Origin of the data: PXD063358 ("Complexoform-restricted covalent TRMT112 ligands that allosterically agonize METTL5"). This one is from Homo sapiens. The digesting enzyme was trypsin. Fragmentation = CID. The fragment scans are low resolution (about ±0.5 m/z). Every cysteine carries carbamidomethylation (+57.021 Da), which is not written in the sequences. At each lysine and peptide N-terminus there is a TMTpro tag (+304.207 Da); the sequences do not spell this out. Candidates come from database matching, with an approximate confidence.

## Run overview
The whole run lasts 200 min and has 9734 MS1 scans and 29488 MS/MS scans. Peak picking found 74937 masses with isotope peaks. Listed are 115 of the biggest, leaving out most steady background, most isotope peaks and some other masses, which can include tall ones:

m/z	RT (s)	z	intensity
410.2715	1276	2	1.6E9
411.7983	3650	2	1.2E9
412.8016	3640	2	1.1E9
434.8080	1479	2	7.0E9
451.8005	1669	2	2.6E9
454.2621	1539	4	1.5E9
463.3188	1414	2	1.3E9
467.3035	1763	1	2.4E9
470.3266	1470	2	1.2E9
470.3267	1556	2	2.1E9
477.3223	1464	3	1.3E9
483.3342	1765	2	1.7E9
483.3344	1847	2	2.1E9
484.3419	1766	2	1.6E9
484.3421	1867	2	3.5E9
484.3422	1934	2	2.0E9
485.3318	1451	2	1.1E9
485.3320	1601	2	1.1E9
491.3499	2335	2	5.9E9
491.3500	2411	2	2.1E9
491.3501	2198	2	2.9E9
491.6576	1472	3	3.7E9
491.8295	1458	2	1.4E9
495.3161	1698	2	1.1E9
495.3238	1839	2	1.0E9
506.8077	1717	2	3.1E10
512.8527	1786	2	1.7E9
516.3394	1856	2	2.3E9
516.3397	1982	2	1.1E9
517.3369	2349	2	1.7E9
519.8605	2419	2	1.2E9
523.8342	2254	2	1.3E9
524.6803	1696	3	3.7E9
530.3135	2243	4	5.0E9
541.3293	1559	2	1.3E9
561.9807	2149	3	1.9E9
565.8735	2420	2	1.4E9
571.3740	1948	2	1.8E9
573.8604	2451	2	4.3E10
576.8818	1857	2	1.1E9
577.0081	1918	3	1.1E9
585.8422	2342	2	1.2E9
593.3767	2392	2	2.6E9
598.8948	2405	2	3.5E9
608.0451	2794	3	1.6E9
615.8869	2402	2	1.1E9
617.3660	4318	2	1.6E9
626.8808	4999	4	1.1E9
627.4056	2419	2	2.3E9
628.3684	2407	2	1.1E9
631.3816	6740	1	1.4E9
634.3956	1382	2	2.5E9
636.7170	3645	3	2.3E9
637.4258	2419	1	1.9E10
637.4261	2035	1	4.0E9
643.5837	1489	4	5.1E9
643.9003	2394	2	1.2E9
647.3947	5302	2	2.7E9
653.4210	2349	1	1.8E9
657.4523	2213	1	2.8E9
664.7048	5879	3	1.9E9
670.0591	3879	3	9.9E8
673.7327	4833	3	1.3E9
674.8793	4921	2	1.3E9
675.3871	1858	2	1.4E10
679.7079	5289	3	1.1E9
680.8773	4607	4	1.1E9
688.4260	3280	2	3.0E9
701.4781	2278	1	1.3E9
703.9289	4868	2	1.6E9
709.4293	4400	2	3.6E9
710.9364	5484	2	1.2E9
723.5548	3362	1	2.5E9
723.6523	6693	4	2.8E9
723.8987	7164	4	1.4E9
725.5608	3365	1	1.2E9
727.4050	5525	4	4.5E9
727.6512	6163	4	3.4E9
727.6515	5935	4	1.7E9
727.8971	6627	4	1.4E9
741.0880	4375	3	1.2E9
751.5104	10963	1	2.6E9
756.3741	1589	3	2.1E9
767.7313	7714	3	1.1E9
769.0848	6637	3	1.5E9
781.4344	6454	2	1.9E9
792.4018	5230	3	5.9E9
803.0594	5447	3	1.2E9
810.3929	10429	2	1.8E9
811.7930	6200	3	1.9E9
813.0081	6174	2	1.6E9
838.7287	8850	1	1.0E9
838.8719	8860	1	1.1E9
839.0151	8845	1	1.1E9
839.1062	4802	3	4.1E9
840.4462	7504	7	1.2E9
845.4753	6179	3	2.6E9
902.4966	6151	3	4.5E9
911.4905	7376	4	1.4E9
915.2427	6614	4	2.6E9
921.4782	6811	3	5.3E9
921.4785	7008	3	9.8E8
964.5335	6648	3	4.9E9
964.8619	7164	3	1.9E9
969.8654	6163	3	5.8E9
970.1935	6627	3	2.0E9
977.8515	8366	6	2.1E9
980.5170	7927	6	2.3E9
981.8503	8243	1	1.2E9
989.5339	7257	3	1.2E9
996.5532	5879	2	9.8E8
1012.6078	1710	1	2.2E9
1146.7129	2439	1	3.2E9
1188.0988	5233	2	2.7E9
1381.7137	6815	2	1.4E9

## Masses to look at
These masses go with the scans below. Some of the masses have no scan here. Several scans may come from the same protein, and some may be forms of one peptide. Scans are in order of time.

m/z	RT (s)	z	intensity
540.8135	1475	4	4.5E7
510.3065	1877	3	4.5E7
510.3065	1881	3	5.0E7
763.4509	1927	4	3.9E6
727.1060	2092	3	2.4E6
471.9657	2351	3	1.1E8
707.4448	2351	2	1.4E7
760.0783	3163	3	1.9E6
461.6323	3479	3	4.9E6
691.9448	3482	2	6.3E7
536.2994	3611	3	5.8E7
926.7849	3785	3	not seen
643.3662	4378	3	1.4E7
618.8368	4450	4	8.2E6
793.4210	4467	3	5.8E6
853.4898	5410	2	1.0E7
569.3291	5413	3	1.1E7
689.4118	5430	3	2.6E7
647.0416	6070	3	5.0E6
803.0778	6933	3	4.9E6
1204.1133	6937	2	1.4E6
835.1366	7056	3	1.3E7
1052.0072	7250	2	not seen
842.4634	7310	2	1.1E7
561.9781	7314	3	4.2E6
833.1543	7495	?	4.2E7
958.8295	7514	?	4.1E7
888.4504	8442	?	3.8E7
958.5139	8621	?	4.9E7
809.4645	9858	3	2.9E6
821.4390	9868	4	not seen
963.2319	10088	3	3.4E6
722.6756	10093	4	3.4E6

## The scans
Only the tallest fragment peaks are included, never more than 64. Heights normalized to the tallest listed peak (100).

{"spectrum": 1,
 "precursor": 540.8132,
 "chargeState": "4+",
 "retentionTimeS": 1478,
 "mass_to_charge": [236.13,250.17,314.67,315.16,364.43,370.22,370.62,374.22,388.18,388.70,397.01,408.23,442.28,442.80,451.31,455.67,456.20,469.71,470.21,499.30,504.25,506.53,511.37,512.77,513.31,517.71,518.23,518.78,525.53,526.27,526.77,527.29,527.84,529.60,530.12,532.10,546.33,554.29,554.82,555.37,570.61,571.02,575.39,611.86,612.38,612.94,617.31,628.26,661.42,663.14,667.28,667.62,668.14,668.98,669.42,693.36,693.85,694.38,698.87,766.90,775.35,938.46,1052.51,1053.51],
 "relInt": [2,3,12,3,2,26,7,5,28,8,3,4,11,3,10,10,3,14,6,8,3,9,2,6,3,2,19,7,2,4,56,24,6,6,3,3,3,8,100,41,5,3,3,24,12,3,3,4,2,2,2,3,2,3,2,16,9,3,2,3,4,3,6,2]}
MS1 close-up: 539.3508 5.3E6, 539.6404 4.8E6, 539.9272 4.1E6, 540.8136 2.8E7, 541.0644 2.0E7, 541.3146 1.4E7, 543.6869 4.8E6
Fragment annotation:
  451.31 y(1) +K
  442.28 y(2)²⁺ +K
  506.53 y(3)²⁺ +Q
  611.86 y(5)²⁺ +NP
  693.36 y(6)²⁺ +Y
  499.30 b(2) +GH
  628.26 b(3) +E
  314.67 b(3)²⁺
  775.35 b(4) +F
  388.18 b(4)²⁺
  938.46 b(5) +Y
  469.71 b(5)²⁺
  1052.51 b(6) +N
  526.77 b(6)²⁺
  575.39 b(7)²⁺ +P
  518.23 b(6)-NH3²⁺ or b(6)-H2O²⁺
  554.82 y(8)³⁺ or y(4)²⁺
  1053.51 b(6)+i
Assignment: GHEFYNPQKK
Estimated confidence: 99%
Protein: mRNA export factor RAE1 (RAE1, P78406)

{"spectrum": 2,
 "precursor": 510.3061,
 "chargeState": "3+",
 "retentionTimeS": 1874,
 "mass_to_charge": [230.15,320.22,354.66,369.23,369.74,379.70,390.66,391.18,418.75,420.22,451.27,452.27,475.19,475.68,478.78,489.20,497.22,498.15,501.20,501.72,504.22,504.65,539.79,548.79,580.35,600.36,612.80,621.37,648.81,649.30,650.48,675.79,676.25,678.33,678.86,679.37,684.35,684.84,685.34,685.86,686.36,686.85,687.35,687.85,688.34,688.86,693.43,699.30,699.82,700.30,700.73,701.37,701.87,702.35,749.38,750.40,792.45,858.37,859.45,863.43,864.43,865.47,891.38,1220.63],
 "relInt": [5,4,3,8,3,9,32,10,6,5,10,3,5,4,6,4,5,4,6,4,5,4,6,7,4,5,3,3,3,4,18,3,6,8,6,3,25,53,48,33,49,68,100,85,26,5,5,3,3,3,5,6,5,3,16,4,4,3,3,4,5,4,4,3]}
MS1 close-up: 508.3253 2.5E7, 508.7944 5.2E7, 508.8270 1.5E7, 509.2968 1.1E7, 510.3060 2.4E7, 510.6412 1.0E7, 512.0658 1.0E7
Fragment annotation:
  451.27 y(1) +K
  621.37 y(3) +LG
  678.33 y(4) +G
  749.38 y(5) +A
  864.43 y(6) +D
  390.66 b(4)²⁺
  580.35 a(2)
  750.40 y(5)+i
Assignment: FRGDAGLGK
Estimated confidence: 90%
Protein: Gamma-interferon-inducible protein 16 (IFI16, Q16666)

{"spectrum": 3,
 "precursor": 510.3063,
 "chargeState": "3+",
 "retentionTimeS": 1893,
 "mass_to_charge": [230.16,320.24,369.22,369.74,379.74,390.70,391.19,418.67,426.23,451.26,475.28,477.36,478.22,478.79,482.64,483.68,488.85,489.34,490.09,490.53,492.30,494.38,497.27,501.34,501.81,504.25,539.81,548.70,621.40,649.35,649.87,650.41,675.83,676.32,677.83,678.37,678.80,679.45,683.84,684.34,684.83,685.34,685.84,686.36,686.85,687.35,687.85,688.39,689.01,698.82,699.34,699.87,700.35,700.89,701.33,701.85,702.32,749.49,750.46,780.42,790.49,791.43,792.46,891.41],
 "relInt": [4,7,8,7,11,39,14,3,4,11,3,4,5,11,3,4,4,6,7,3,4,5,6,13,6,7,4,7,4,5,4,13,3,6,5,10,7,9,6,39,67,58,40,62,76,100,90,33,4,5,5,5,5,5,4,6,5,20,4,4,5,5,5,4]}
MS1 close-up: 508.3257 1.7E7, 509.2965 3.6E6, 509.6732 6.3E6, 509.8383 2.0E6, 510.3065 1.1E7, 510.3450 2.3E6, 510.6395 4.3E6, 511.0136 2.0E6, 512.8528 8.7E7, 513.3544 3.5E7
The same precursor as scan 2 and at about the same time. Shared peaks include that scan's b(4)²⁺, y(1), y(3), y(4) and y(5).
Fragment annotation:
  451.26 y(1) +K
  621.40 y(3) +LG
  678.37 y(4) +G
  749.49 y(5) +A
  780.42 b(4)
  390.70 b(4)²⁺
  750.46 y(5)+i
Assignment: FRGDAGLGK
Estimated confidence: 85%
Protein: Gamma-interferon-inducible protein 16 (IFI16, Q16666)

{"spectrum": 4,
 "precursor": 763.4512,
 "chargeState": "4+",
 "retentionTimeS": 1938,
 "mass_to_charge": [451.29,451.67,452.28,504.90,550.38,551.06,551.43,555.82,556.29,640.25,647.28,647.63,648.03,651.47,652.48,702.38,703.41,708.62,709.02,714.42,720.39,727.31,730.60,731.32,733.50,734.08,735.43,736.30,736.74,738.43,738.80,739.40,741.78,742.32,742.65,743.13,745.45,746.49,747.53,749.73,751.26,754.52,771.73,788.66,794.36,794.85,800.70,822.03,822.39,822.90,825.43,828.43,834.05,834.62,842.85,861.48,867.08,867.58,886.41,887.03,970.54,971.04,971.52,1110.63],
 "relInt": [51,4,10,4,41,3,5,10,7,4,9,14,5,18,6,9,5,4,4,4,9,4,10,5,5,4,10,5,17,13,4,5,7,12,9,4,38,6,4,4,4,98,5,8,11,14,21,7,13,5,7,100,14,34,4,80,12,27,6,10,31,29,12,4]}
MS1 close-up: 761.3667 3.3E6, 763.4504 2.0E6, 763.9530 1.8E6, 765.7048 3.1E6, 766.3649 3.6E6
Fragment annotation:
  451.29 y(1) +K
  550.38 y(2) +V
  651.47 y(3) +T
  738.43 y(4) +S
  825.43 y(5) +S
  1110.63 y(8) +PST
  555.82 y(8)²⁺
  734.08 y(12)²⁺
  970.54 b(10)²⁺
  647.63 b(10)³⁺
  742.65 b(13)³⁺ +PST
  800.70 b(15)³⁺ +SS
  720.39 y(4)-H2O
  867.58 y(15)-H2O²⁺ or b(17)³⁺
  652.48 y(3)+i
Assignment: KKEVDATSPAPSTSSTVK via the M+1 peak
Estimated confidence: 99%
Protein: Gamma-interferon-inducible protein 16 (IFI16, Q16666)

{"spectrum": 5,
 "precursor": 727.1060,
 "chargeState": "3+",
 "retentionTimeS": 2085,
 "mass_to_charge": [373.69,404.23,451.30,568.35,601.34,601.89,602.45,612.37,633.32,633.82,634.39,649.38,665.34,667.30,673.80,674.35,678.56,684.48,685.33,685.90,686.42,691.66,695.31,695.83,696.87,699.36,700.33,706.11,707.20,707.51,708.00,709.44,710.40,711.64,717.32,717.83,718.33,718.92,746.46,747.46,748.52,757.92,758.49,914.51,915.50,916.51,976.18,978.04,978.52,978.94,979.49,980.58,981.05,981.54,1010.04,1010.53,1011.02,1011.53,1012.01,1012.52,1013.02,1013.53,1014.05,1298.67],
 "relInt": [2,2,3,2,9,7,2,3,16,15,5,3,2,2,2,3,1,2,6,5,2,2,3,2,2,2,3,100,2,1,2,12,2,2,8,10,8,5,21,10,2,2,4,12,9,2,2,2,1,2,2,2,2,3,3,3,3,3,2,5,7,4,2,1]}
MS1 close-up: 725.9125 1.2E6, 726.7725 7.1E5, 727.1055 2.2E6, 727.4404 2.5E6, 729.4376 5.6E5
Fragment annotation:
  451.30 y(1) +K
  649.38 y(3) +PT
  746.46 y(4) +P
  373.69 y(4)²⁺
  914.51 y(6) +PA
  709.44 y(8)²⁺ +AK
  665.34 b(3) +VNM(+15.99)
  633.32 b(6)²⁺ +PAK
  717.83 b(8)²⁺ +PA
  747.46 y(4)+i
  915.50 y(6)+i
Assignment: VNM(+15.99)PAKPAPPTK
Estimated confidence: 99%
Protein: Cytoskeleton-associated protein 5 (CKAP5, Q14008)

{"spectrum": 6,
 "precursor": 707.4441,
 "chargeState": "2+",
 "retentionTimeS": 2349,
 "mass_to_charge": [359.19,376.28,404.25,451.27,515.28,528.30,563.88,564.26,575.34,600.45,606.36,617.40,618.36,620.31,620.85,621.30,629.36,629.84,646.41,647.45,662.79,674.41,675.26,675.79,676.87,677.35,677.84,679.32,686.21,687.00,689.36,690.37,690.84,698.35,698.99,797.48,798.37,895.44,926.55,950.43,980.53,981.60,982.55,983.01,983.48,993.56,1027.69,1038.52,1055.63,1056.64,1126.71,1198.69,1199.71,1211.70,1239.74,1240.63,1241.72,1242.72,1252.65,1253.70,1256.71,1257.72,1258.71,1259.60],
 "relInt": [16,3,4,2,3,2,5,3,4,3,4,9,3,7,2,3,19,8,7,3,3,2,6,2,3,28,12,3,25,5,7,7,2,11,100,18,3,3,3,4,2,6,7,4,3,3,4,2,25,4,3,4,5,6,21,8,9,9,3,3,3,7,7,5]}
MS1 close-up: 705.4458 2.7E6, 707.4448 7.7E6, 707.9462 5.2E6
Fragment annotation:
  359.19 y(3) +ALR
  797.48 y(7)
  404.25 b(1) +V
  617.40 b(3) +GR
  926.55 b(6) +PIV
  1055.63 b(7) +E
  1126.71 b(8) +A
  1239.74 b(9) +L
  993.56 y(9)-NH3
  600.45 b(3)-NH3
  1038.52 b(7)-NH3
  376.28 a(1)
  698.35 prec-H2O²⁺
  618.36 b(3)+i
  798.37 y(7)+i
  1056.64 b(7)+i
  1240.63 b(9)+i
Assignment: VGRPIVEALR
Estimated confidence: 95%
Protein: Gem-associated protein 4 (GEMIN4, P57678)

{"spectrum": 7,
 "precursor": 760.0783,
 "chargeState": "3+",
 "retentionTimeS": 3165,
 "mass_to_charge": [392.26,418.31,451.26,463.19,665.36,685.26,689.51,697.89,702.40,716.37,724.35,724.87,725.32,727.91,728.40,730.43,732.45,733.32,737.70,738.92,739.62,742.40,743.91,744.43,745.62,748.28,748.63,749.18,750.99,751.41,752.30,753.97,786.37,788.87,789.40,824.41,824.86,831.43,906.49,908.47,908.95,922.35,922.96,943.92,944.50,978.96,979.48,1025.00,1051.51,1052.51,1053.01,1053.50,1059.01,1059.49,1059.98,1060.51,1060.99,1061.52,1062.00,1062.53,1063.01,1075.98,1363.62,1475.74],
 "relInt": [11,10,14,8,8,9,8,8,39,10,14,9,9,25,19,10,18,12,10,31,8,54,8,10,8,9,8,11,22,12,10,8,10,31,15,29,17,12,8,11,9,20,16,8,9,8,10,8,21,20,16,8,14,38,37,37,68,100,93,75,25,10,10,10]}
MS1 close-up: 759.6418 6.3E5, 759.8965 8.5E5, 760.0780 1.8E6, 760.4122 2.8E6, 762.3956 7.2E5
Fragment annotation:
  702.40 y(6)
  831.43 y(7) +E
  1051.51 y(9) +GY
  1475.74 y(13)
  908.47 y(16)²⁺ +PSR
  943.92 y(17)²⁺ +A
  392.26 b(1) +S
  463.19 b(2) +A
  724.35 b(11)²⁺
  788.87 b(12)²⁺ +E
  824.41 b(13)²⁺ +A
  922.35 b(15)²⁺ +PV
  979.48 b(16)²⁺ +L
  1053.01 b(17)²⁺ +F
  418.31 y(3)-NH3
  786.37 b(5)-NH3
Assignment: SAPSRPQQAGYEAPVLFR
Estimated confidence: 99%
Protein: Biogenesis of lysosome-related organelles complex 1 subunit 4 (BLOC1S4, Q9NUP1)

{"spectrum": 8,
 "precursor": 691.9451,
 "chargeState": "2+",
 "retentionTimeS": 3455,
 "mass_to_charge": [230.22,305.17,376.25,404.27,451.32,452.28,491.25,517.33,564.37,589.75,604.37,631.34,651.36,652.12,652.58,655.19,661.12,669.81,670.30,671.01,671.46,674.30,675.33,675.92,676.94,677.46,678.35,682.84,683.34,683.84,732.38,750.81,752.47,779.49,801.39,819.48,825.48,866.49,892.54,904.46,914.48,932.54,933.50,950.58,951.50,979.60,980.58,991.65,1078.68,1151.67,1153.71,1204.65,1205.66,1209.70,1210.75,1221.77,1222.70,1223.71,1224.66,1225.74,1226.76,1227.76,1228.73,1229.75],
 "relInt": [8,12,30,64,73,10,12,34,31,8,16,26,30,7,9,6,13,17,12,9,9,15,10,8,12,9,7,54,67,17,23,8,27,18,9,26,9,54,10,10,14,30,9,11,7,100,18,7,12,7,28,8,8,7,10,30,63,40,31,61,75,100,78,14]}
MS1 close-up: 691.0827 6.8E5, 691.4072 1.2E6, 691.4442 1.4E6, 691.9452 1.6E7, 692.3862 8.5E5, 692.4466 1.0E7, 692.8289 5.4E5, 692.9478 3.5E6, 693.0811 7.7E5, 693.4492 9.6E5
Fragment annotation:
  451.32 y(1) +K
  564.37 y(2) +L
  651.36 y(3) +S
  752.47 y(4) +T
  866.49 y(5) +N
  979.60 y(6) +L
  404.27 b(1) +V
  517.33 b(2) +L
  631.34 b(3) +N
  732.38 b(4) +T
  819.48 b(5) +S
  932.54 b(6) +L
  801.39 b(5)-H2O
  914.48 b(6)-H2O
  376.25 a(1)
  683.34 prec-H2O²⁺
  452.28 y(1)+i
  933.50 b(6)+i
  980.58 y(6)+i
Assignment: VLNTSLK
Estimated confidence: 99%
Protein: Gamma-interferon-inducible protein 16 (IFI16, Q16666)

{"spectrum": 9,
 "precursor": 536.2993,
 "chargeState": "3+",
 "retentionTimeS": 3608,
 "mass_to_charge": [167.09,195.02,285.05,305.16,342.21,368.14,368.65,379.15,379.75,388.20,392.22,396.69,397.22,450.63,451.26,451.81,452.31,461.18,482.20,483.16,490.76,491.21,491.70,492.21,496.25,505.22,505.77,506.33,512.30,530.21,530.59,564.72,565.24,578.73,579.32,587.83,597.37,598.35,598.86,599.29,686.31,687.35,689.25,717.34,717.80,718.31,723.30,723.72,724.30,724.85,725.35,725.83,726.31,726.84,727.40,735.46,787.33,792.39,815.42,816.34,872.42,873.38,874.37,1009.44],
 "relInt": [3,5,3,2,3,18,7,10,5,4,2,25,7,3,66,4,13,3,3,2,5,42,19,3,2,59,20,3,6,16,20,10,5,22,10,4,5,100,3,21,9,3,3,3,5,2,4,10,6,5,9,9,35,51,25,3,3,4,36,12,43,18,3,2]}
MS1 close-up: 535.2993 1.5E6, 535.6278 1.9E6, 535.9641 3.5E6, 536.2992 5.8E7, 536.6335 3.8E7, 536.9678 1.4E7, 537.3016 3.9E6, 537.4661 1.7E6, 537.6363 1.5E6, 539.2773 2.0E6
Fragment annotation:
  451.26 y(1) +K
  598.35 y(2) +F
  735.46 y(3) +H
  368.14 y(3)²⁺
  792.39 y(4) +G
  396.69 y(4)²⁺
  461.18 y(5)²⁺ +E
  392.22 b(1) +S
  686.31 b(3) +FF
  815.42 b(4) +E
  872.42 b(5) +G
  1009.44 b(6) +H
  505.22 b(6)²⁺
  578.73 b(7)²⁺ +F
  496.25 b(6)-H2O²⁺
  530.59 prec-H2O³⁺
  687.35 b(3)+i
  816.34 b(4)+i
  873.38 b(5)+i
Assignment: SFFEGHFK
Estimated confidence: 99%
Protein: Gem-associated protein 4 (GEMIN4, P57678)

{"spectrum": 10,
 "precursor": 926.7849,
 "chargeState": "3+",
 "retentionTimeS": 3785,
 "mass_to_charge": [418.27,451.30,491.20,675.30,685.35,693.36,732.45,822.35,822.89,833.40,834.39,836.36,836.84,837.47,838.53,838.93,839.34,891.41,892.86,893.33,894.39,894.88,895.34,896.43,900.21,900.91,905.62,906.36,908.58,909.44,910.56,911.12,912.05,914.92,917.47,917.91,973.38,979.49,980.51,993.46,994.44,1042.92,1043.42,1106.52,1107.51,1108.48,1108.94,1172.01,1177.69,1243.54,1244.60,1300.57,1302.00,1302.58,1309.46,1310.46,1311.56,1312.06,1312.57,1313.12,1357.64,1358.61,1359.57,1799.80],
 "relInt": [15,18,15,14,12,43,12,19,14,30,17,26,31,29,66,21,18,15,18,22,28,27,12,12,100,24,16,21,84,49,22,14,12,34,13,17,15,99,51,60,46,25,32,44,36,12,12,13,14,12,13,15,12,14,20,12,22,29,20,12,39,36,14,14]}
Fragment annotation:
  491.20 y(4)
  833.40 y(8)
  993.46 y(9) +C
  1106.52 y(10) +L
  1243.54 y(11) +H
  1300.57 y(12) +G
  1357.64 y(13) +G
  900.21 y(18)²⁺
  1043.42 y(22)²⁺
  418.27 b(1) +L
  693.36 b(3) +CD
  837.47 b(5) +GS
  908.58 b(6) +A
  979.49 b(7) +A
  836.84 b(15)²⁺
  893.33 b(16)²⁺ +L
  973.38 b(17)²⁺ +C
  1108.94 b(20)²⁺ +GTL
  1302.58 b(24)²⁺
  732.45 b(4)-H2O
  675.30 y(6) or b(3)-H2O
  834.39 y(8)+i
  909.44 b(6)+i
  980.51 b(7)+i
  994.44 y(9)+i
  1107.51 y(10)+i
  1358.61 y(13)+i
Assignment: LCDGSAAPASSVGGHLCGTLAGCVR via the M+1 peak
Estimated confidence: 99%
Protein: Integrator complex assembly factor BRAT1 (BRAT1, Q6PJG6)

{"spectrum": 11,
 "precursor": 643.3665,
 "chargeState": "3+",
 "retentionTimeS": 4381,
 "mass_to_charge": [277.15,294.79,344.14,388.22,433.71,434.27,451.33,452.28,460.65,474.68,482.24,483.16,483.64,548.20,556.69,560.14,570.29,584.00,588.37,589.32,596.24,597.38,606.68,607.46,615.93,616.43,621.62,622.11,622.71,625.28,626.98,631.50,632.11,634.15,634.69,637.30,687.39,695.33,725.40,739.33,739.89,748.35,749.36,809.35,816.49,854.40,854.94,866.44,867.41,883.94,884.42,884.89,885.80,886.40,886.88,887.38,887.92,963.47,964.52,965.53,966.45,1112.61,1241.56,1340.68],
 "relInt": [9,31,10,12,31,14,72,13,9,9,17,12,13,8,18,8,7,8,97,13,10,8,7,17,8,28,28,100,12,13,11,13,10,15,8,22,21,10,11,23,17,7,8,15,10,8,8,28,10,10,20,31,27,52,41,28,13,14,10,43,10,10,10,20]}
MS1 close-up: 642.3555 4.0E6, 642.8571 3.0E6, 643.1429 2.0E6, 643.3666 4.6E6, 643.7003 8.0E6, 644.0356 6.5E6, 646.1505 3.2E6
Fragment annotation:
  451.33 y(1) +K
  588.37 y(2) +H
  294.79 y(2)²⁺
  687.39 y(3) +V
  816.49 y(4) +E
  963.47 y(5) +F
  482.24 y(5)²⁺
  560.14 y(7)²⁺ +GV
  596.24 b(3) +GSF
  695.33 b(4) +V
  809.35 b(5) +N
  866.44 b(6) +G
  433.71 b(6)²⁺
  965.53 b(7) +V
  1112.61 b(8) +F
  556.69 b(8)²⁺
  1241.56 b(9) +E
  621.62 b(9)²⁺
  1340.68 b(10) +V
  739.33 b(11)²⁺ +H
  570.29 y(2)-H2O
  637.30 prec-H2O³⁺
  452.28 y(1)+i
  589.32 y(2)+i
  867.41 b(6)+i
  964.52 y(5)+i
  966.45 b(7)+i
Assignment: GSFVNGVFEVHK
Estimated confidence: 99%
Protein: Gamma-interferon-inducible protein 16 (IFI16, Q16666)

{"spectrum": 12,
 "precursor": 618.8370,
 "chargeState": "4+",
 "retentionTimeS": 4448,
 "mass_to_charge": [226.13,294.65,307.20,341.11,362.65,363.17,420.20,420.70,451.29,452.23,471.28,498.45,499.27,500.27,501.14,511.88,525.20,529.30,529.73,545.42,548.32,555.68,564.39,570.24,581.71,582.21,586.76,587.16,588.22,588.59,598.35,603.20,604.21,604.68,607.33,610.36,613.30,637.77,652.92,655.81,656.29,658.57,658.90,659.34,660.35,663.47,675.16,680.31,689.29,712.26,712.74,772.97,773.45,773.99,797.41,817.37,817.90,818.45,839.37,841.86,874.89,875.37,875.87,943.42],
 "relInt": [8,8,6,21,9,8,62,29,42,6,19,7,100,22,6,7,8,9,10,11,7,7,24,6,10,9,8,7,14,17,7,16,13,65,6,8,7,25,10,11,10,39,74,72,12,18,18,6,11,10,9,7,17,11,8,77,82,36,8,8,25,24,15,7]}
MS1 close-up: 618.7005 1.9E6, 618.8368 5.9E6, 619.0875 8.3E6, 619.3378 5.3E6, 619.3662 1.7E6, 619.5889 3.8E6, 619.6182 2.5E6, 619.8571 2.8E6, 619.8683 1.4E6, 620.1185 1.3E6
Fragment annotation:
  451.29 y(1) +K
  226.13 y(1)²⁺
  588.22 y(2) +H
  294.65 y(2)²⁺
  659.34 y(3) +A
  548.32 y(7)²⁺
  655.81 y(9)²⁺ +SQ
  712.26 y(10)²⁺ +L
  817.90 y(12)²⁺ +PL
  874.89 y(13)²⁺ +D
  658.90 y(15)³⁺ +PQ
  499.27 b(2) +GH
  362.65 b(4)²⁺ +PQ
  839.37 b(5) +D
  420.20 b(5)²⁺
  525.20 b(7)²⁺ +PL
  581.71 b(8)²⁺ +L
  689.29 b(10)²⁺ +SQ
  841.86 b(13)²⁺ +FSA
  943.42 b(15)²⁺ +MA
  570.24 y(2)-H2O
  773.45 y(4)-NH3
  680.31 b(10)-H2O²⁺
  797.41 b(12)-H2O²⁺
  471.28 a(2)
  452.23 y(1)+i
  500.27 b(2)+i
  660.35 y(3)+i
Assignment: GHPQDPLLSQFSAMAHK
Estimated confidence: 99%
Protein: Gem-associated protein 4 (GEMIN4, P57678)

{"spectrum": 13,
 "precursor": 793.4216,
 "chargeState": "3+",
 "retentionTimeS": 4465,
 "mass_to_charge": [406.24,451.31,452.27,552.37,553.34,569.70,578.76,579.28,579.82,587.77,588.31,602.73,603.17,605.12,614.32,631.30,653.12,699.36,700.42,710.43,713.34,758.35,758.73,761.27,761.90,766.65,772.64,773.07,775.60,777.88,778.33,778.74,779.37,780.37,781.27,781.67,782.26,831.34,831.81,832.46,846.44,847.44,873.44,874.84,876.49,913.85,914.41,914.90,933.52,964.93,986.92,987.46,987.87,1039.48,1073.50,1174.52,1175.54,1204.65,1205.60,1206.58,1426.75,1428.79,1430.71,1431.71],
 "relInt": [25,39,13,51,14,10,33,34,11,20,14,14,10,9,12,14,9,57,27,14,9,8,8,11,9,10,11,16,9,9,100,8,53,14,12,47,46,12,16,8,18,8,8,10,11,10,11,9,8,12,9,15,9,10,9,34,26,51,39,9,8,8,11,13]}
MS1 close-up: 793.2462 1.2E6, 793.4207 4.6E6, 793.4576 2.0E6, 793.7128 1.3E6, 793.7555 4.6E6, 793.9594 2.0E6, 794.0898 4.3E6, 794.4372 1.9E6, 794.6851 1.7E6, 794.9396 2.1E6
Fragment annotation:
  451.31 y(1) +K
  552.37 y(2) +T
  699.36 y(3) +F
  846.44 y(4) +F
  933.52 y(5) +S
  1204.65 y(8) +PSS
  602.73 y(8)²⁺
  987.46 y(15)²⁺
  406.24 b(1) +T
  631.30 b(3) +PQ
  778.33 b(4) +M(+15.99)
  1073.50 b(7) +PPT
  1174.52 b(8) +T
  587.77 b(8)²⁺
  914.41 b(14)²⁺
  964.93 b(15)²⁺ +T
  614.32 b(3)-NH3
  578.76 b(8)-H2O²⁺
  831.34 b(13)-H2O²⁺
  452.27 y(1)+i
  553.34 y(2)+i
  700.42 y(3)+i
  1175.54 b(8)+i
  1205.60 y(8)+i
Assignment: TPQM(+15.99)PPTTPSSSFFTK
Estimated confidence: 99%
Protein: Gamma-interferon-inducible protein 16 (IFI16, Q16666)

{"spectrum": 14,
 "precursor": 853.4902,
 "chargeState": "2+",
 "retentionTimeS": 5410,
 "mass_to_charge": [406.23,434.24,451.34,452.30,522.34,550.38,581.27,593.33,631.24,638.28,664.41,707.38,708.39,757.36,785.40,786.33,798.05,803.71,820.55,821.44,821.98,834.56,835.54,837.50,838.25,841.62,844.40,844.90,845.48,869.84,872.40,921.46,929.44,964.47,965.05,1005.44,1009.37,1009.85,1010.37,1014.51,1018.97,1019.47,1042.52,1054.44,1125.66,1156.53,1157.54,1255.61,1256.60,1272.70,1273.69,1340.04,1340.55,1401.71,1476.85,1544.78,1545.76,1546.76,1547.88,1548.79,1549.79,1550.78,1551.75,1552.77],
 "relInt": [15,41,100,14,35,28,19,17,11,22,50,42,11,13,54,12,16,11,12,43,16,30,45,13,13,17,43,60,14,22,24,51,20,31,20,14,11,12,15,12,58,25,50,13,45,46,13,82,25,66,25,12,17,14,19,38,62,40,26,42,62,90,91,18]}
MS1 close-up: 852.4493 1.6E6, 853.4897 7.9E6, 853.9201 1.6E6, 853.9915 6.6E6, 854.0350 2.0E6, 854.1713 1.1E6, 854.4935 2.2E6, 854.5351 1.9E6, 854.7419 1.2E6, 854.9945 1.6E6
Fragment annotation:
  451.34 y(1) +K
  550.38 y(2) +V
  664.41 y(3) +N
  834.56 y(5) +GL
  921.46 y(6) +S
  1125.66 y(8) +GF
  1272.70 y(9) +F
  434.24 b(1) +E
  581.27 b(2) +F
  638.28 b(3) +G
  785.40 b(4) +F
  872.40 b(5) +S
  929.44 b(6) +G
  1042.52 b(7) +L
  1156.53 b(8) +N
  1255.61 b(9) +V
  406.23 a(1)
  757.36 a(4)
  1014.51 a(7)
  844.40 prec-H2O²⁺
  452.30 y(1)+i
  786.33 b(4)+i
  1157.54 b(8)+i
  1256.60 b(9)+i
  1273.69 y(9)+i
Assignment: EFGFSGLNVK
Estimated confidence: 99%
Protein: Cytoskeleton-associated protein 5 (CKAP5, Q14008)

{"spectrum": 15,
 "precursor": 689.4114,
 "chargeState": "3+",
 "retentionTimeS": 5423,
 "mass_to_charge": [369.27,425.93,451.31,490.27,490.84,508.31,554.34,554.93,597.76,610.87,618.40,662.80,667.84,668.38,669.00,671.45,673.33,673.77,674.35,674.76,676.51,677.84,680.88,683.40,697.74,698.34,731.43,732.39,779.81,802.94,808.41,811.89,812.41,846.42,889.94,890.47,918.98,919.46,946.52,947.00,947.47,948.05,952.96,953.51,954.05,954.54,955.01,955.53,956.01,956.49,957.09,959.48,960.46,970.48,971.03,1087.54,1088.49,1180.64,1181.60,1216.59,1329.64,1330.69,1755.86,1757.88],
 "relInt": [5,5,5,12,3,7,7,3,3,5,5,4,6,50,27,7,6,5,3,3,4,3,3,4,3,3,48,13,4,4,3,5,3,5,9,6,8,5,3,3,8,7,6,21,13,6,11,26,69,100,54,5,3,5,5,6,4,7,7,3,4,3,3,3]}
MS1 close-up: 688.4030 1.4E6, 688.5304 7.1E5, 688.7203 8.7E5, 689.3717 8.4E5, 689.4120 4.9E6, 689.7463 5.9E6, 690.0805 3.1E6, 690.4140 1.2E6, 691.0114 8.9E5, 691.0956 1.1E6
Fragment annotation:
  731.43 y(6)
  846.42 y(7) +D
  959.48 y(8) +L
  1087.54 y(9) +Q
  1216.59 y(10) +E
  1329.64 y(11) +L
  369.27 b(1)²⁺ +K
  425.93 b(2)²⁺ +L
  490.27 b(3)²⁺ +E
  554.34 b(4)²⁺ +Q
  610.87 b(5)²⁺ +L
  668.38 b(6)²⁺ +D
  811.89 b(8)²⁺ +WT
  889.94 b(10)²⁺ +VG
  946.52 b(11)²⁺ +L
  732.39 y(6)+i
  960.46 y(8)+i
  1088.49 y(9)+i
  1330.69 y(11)+i
Assignment: KLEQLDWTVGLR
Estimated confidence: 99%
Protein: Gem-associated protein 4 (GEMIN4, P57678)

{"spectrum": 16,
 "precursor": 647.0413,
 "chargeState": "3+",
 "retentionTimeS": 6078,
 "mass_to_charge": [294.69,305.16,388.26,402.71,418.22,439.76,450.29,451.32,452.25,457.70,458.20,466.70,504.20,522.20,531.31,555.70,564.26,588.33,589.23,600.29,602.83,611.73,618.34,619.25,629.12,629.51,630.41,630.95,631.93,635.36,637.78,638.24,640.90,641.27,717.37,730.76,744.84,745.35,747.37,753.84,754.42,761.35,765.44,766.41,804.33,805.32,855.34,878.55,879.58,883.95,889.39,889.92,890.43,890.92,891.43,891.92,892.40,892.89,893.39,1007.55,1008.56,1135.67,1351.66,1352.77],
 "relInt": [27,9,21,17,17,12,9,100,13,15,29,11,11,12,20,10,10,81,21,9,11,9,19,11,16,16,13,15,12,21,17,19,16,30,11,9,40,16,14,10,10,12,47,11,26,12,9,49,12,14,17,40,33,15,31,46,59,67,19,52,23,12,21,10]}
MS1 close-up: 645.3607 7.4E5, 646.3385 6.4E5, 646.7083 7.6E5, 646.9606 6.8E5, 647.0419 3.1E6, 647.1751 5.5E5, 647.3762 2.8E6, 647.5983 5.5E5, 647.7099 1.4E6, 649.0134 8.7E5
Fragment annotation:
  451.32 y(1) +K
  588.33 y(2) +H
  294.69 y(2)²⁺
  717.37 y(3) +E
  804.33 y(4) +S
  402.71 y(4)²⁺
  466.70 y(5)²⁺ +Q
  761.35 y(10)²⁺
  418.22 b(1) +L
  618.34 b(3) +LS
  765.44 b(4) +F
  878.55 b(5) +L
  439.76 b(5)²⁺
  1007.55 b(6) +E
  504.20 b(6)²⁺
  1135.67 b(7) +Q
  611.73 b(8)²⁺ +S
  1351.66 b(9) +E
  744.84 b(10)²⁺ +H
  457.70 y(5)-H2O²⁺
  600.29 b(3)-H2O
  747.37 b(4)-H2O
  602.83 b(8)-H2O²⁺
  531.31 b(2) or y(6)²⁺
  641.27 prec-H2O³⁺
  452.25 y(1)+i
  589.23 y(2)+i
  766.41 b(4)+i
  805.32 y(4)+i
  879.58 b(5)+i
  1008.56 b(6)+i
  1352.77 b(9)+i
Assignment: LLSFLEQSEHK
Estimated confidence: 99%
Protein: BRCA1-A complex subunit RAP80 (UIMC1, Q96RL1)

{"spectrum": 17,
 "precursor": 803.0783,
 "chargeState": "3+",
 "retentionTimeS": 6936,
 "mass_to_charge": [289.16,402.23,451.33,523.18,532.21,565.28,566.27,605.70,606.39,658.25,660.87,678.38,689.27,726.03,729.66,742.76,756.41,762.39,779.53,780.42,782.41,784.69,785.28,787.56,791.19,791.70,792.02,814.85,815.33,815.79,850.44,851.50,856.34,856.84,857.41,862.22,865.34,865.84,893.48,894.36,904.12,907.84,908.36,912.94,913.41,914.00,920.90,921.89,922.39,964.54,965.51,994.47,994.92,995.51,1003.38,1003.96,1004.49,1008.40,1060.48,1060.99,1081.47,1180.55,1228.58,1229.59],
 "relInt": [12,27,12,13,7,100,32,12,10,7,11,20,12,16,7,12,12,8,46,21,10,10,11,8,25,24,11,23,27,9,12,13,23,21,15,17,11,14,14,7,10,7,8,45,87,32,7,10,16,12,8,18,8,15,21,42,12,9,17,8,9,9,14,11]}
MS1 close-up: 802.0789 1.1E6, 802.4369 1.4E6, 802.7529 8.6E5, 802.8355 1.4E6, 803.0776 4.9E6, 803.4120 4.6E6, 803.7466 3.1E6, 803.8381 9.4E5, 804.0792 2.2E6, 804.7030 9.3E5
Fragment annotation:
  289.16 y(2) +NR
  402.23 y(3) +L
  565.28 y(4) +Y
  678.38 y(5) +L
  850.44 y(7) +AT
  964.54 y(8) +N
  893.48 b(5)
  994.47 b(6) +T
  1081.47 b(7) +S
  1228.58 b(8) +F
  658.25 b(9)²⁺ +S
  865.34 b(13)²⁺
  921.89 b(14)²⁺ +L
  1003.96 b(15)²⁺ +Y
  1060.48 b(16)²⁺ +L
  913.41 b(14)-H2O²⁺
  779.53 y(6) or b(11)²⁺
  814.85 b(12)²⁺ or y(14)²⁺
  566.27 y(4)+i
  894.36 b(5)+i
  965.51 y(8)+i
  1229.59 b(8)+i
Assignment: LCDSLTSFSQNATLYLNR
Estimated confidence: 99%
Protein: Gem-associated protein 4 (GEMIN4, P57678)

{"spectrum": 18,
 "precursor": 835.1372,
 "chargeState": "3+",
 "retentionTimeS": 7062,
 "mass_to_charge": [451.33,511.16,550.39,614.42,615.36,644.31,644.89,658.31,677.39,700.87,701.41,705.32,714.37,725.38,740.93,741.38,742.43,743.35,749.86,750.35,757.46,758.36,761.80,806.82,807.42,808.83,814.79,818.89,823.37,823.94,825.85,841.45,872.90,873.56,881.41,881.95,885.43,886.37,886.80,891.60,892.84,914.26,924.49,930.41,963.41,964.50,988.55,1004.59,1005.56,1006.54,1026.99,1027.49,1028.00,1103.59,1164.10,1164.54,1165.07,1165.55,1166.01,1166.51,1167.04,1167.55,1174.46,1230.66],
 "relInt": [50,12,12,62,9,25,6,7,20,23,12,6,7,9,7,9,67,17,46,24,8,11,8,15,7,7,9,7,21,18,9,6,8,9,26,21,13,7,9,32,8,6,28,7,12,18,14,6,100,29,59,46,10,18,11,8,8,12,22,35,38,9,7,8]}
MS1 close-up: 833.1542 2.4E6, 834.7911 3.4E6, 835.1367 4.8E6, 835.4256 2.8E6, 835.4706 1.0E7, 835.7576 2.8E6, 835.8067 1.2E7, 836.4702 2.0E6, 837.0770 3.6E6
Fragment annotation:
  451.33 y(1) +K
  614.42 y(2) +Y
  742.43 y(3) +Q
  841.45 y(4) +V
  988.55 y(5) +F
  1103.59 y(6) +D
  749.86 y(10)²⁺
  806.82 y(11)²⁺ +N
  914.26 y(13)²⁺ +TL
  963.41 y(14)²⁺ +V
  677.39 b(4)
  891.60 b(6) +TL
  1005.56 b(7) +N
  1230.66 b(9) +PQ
  644.31 b(10)²⁺ +G
  700.87 b(11)²⁺ +L
  758.36 b(12)²⁺ +D
  881.41 b(14)²⁺ +FV
  1026.99 b(16)²⁺ +QY
  725.38 y(3)-NH3
  740.93 y(10)-H2O²⁺
  873.56 b(6)-H2O
  550.39 a(3)
  615.36 y(2)+i
  743.35 y(3)+i
  1006.54 b(7)+i
Assignment: SVSVTLNPQGLDFVQYK
Estimated confidence: 99%
Protein: mRNA export factor GLE1 (GLE1, Q53GS7)

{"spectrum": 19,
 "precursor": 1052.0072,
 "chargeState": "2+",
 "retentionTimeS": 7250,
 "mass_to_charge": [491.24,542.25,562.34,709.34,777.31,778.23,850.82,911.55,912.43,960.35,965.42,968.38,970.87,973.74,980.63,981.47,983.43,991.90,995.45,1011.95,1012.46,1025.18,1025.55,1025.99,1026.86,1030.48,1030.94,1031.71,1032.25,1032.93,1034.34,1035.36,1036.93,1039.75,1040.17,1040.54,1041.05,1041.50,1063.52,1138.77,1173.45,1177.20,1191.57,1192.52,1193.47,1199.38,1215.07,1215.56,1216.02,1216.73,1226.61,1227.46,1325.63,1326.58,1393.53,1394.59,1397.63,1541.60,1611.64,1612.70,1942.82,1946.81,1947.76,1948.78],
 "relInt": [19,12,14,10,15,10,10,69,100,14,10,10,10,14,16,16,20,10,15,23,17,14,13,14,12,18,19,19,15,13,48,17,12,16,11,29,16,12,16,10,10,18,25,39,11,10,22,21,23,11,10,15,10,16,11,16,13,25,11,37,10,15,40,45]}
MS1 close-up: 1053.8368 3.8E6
Fragment annotation:
  777.31 y(7)
  1191.57 y(10) +EWV
  1393.53 y(12) +SD
  1611.64 y(14) +AF
  491.24 b(1) +W
  562.34 b(2) +A
  709.34 b(3) +F
  911.55 b(5) +SD
  1040.54 b(6) +E
  1226.61 b(7) +W
  1325.63 b(8) +V
  1012.46 a(6)
Assignment: WAFSDEWVACLGSNR via the M+1 peak
Estimated confidence: 85%
Protein: Gem-associated protein 4 (GEMIN4, P57678)

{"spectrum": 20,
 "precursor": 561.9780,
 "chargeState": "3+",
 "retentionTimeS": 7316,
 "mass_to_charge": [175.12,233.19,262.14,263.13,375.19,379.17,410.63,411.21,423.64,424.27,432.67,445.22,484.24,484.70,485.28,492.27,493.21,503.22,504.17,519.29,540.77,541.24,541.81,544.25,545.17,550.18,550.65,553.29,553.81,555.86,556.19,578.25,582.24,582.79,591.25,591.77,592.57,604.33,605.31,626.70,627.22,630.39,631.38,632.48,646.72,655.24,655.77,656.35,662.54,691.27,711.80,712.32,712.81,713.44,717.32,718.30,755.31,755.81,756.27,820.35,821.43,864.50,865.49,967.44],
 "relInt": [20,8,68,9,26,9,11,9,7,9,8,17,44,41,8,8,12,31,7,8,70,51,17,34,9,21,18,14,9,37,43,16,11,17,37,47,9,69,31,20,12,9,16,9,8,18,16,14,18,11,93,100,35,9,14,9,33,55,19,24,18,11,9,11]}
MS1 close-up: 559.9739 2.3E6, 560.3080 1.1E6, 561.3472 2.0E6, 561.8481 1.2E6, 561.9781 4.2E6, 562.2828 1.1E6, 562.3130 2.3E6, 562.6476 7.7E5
Fragment annotation:
  175.12 y(1) +R
  262.14 y(2) +S
  375.19 y(3) +L
  503.22 y(4) +Q
  604.33 y(5) +T
  717.32 y(6) +L
  864.50 y(7) +F
  432.67 y(7)²⁺
  553.81 y(9)²⁺ +LE
  578.25 b(3) +DSA
  691.27 b(4) +L
  820.35 b(5) +E
  967.44 b(6) +F
  484.24 b(6)²⁺
  540.77 b(7)²⁺ +L
  591.77 b(8)²⁺ +T
  655.24 b(9)²⁺ +Q
  712.32 b(10)²⁺ +L
  755.81 b(11)²⁺ +S
  423.64 y(7)-H2O²⁺
  582.24 b(8)-H2O²⁺
  556.19 prec-H2O³⁺
  504.17 y(4)+i
  605.31 y(5)+i
Assignment: DSALEFLTQLSR
Estimated confidence: 99%
Protein: Integrator complex assembly factor BRAT1 (BRAT1, Q6PJG6)

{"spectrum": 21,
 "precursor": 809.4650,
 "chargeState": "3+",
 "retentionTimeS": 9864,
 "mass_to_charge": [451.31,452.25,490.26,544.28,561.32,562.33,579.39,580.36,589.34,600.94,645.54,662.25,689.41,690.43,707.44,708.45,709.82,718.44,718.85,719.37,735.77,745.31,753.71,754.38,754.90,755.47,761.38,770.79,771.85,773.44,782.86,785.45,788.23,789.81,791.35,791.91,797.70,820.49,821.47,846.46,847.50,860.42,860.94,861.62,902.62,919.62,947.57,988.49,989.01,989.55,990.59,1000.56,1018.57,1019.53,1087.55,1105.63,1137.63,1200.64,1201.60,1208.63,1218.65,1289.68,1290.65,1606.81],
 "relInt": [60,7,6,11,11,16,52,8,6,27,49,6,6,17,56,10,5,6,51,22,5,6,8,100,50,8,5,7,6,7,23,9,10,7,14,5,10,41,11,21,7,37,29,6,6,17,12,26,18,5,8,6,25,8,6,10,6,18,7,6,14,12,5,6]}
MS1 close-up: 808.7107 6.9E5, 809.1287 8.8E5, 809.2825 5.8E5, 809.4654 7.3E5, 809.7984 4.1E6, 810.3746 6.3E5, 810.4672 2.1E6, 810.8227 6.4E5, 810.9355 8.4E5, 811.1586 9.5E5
Fragment annotation:
  451.31 y(1) +K
  579.39 y(2) +Q
  707.44 y(3) +Q
  820.49 y(4) +I
  919.62 y(5) +V
  990.59 y(6) +A
  1137.63 y(7) +M(+15.99)
  1208.63 y(8) +A
  791.35 y(12)²⁺
  846.46 b(5)
  947.57 b(6) +T
  1018.57 b(7) +A
  1105.63 b(8) +S
  1218.65 b(9) +I
  1289.68 b(10) +A
  645.54 b(10)²⁺
  718.85 b(11)²⁺ +M(+15.99)
  754.38 b(12)²⁺ +A
  1606.81 b(13) +V
  860.42 b(14)²⁺ +I
  988.49 b(16)²⁺ +QQ
  561.32 y(2)-H2O
  562.33 y(2)-NH3
  689.41 y(3)-H2O
  690.43 y(3)-NH3
  902.62 y(5)-NH3
  1000.56 b(7)-H2O
  1087.55 b(8)-H2O
  544.28 b(8)-H2O²⁺
  1200.64 b(9)-H2O
  600.94 b(9)-H2O²⁺
  745.31 b(12)-H2O²⁺
  452.25 y(1)+i
  580.36 y(2)+i
  708.45 y(3)+i
  821.47 y(4)+i
  1019.53 b(7)+i
  1201.60 b(9)-H2O+i
  1290.65 b(10)+i
Assignment: ALEDITASIAM(+15.99)AVIQQK
Estimated confidence: 99%
Protein: Gem-associated protein 4 (GEMIN4, P57678)

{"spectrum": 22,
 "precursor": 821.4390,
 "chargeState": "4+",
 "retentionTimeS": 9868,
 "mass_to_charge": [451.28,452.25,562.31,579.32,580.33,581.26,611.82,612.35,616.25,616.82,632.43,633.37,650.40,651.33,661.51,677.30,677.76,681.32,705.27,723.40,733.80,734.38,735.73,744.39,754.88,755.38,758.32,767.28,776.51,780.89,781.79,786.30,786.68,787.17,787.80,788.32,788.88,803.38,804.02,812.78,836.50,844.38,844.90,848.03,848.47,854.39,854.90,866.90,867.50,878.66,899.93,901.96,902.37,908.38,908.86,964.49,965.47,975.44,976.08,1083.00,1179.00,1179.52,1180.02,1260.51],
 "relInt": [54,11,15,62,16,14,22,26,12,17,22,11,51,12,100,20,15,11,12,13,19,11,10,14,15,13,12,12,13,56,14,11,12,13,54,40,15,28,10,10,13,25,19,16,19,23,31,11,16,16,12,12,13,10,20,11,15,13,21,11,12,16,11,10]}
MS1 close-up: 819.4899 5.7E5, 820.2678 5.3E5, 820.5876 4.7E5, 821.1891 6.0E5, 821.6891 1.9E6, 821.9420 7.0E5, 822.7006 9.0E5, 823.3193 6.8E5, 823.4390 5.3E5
Fragment annotation:
  451.28 y(1) +K
  787.80 y(11)²⁺
  844.38 y(12)²⁺ +L
  908.86 y(13)²⁺ +Q
  723.40 b(4)
  836.50 b(5) +L
  964.49 b(6) +Q
  854.90 b(12)²⁺
  452.25 y(1)+i
Assignment: ALYALQEEMLQLSQQLDASEQHK via the M+1 peak
Estimated confidence: 85%
Protein: mRNA export factor GLE1 (GLE1, Q53GS7)

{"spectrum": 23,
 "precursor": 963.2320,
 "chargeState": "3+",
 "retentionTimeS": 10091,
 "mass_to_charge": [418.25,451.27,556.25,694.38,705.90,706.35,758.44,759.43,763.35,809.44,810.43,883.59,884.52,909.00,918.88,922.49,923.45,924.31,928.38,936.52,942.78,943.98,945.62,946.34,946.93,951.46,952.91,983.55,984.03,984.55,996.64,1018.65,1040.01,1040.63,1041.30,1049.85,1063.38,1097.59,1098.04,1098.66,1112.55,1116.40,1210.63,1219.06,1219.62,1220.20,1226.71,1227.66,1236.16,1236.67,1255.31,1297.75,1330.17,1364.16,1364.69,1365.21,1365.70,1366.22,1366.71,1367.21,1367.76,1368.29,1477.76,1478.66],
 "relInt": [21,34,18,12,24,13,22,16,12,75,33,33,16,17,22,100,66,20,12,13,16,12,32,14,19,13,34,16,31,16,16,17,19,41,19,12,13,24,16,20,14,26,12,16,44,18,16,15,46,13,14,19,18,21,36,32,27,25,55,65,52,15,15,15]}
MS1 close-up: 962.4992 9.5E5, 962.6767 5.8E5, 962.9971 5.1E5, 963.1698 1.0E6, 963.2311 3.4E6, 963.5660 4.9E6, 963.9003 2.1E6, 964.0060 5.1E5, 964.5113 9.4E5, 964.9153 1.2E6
Fragment annotation:
  451.27 y(1) +K
  883.59 y(2) +K
  996.64 y(3) +L
  1226.71 y(5) +ET
  1297.75 y(6) +A
  705.90 y(7)²⁺ +L
  763.35 y(8)²⁺ +D
  984.03 y(12)²⁺
  1040.63 y(13)²⁺ +I
  1236.16 y(16)²⁺ +FED
  418.25 b(1) +I
  694.38 b(3) +FE
  809.44 b(4) +D
  922.49 b(5) +I
  1477.76 b(10)
  946.93 b(14)²⁺
  1219.62 b(16)²⁺ +LK
  1097.59 y(14)²⁺ or y(4)
  810.43 b(4)+i
  923.45 b(5)+i
  1227.66 y(5)+i
  1478.66 b(10)+i
Assignment: IFEDIPTLEDLAETLKK
Estimated confidence: 99%
Protein: Gamma-interferon-inducible protein 16 (IFI16, Q16666)

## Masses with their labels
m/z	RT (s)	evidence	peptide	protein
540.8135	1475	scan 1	GHEFYNPQKK	RAE1
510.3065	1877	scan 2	FRGDAGLGK	IFI16
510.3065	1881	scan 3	FRGDAGLGK	IFI16
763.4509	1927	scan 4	KKEVDATSPAPSTSSTVK via the M+1 peak	IFI16
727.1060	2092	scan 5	VNM(+15.99)PAKPAPPTK	CKAP5
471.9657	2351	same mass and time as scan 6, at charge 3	VGRPIVEALR	GEMIN4
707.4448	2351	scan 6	VGRPIVEALR	GEMIN4
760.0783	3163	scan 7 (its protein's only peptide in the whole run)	SAPSRPQQAGYEAPVLFR	BLOC1S4 (rests on one peptide)
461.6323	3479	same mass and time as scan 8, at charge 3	VLNTSLK	IFI16
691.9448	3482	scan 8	VLNTSLK	IFI16
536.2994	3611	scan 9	SFFEGHFK	GEMIN4
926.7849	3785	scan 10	LCDGSAAPASSVGGHLCGTLAGCVR via the M+1 peak	BRAT1
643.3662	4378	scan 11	GSFVNGVFEVHK	IFI16
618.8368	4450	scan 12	GHPQDPLLSQFSAMAHK	GEMIN4
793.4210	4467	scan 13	TPQM(+15.99)PPTTPSSSFFTK	IFI16
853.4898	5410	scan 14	EFGFSGLNVK	CKAP5
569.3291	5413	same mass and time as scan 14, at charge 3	EFGFSGLNVK	CKAP5
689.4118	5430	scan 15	KLEQLDWTVGLR	GEMIN4
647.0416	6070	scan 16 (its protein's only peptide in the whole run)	LLSFLEQSEHK	UIMC1 (rests on one peptide)
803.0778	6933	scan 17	LCDSLTSFSQNATLYLNR	GEMIN4
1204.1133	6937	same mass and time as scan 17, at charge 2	LCDSLTSFSQNATLYLNR	GEMIN4
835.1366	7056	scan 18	SVSVTLNPQGLDFVQYK	GLE1
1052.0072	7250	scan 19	WAFSDEWVACLGSNR via the M+1 peak	GEMIN4
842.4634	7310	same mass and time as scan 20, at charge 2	DSALEFLTQLSR	BRAT1
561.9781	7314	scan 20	DSALEFLTQLSR	BRAT1
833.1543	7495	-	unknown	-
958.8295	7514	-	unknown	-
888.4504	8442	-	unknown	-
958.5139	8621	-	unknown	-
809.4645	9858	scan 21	ALEDITASIAM(+15.99)AVIQQK	GEMIN4
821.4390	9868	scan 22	ALYALQEEMLQLSQQLDASEQHK via the M+1 peak	GLE1
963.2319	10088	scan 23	IFEDIPTLEDLAETLKK	IFI16
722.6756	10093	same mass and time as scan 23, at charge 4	IFEDIPTLEDLAETLKK	IFI16

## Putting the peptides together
- Scans 2, 3, 4, 8, 11, 13 and 23: 6 peptides of Gamma-interferon-inducible protein 16 (IFI16, Q16666). These scans cover residues 56-64, 68-84, 99-116, 244-250, 428-443 and 684-695 of its 785 residues.
- Scans 5 and 14: 2 peptides of Cytoskeleton-associated protein 5 (CKAP5, Q14008). These scans cover residues 745-754 and 1078-1089 of its 2032 residues.
- Scans 6, 9, 12, 15, 17, 19 and 21: 7 peptides of Gem-associated protein 4 (GEMIN4, P57678). These scans cover residues 42-51, 172-188, 348-365, 398-414, 431-445, 762-773 and 776-783 of its 1058 residues.
- Scans 10 and 20: 2 peptides of Integrator complex assembly factor BRAT1 (BRAT1, Q6PJG6). These scans cover residues 400-424 and 518-529 of its 821 residues.
- Scans 18 and 22: 2 peptides of mRNA export factor GLE1 (GLE1, Q53GS7). These scans cover residues 247-269 and 463-479 of its 698 residues.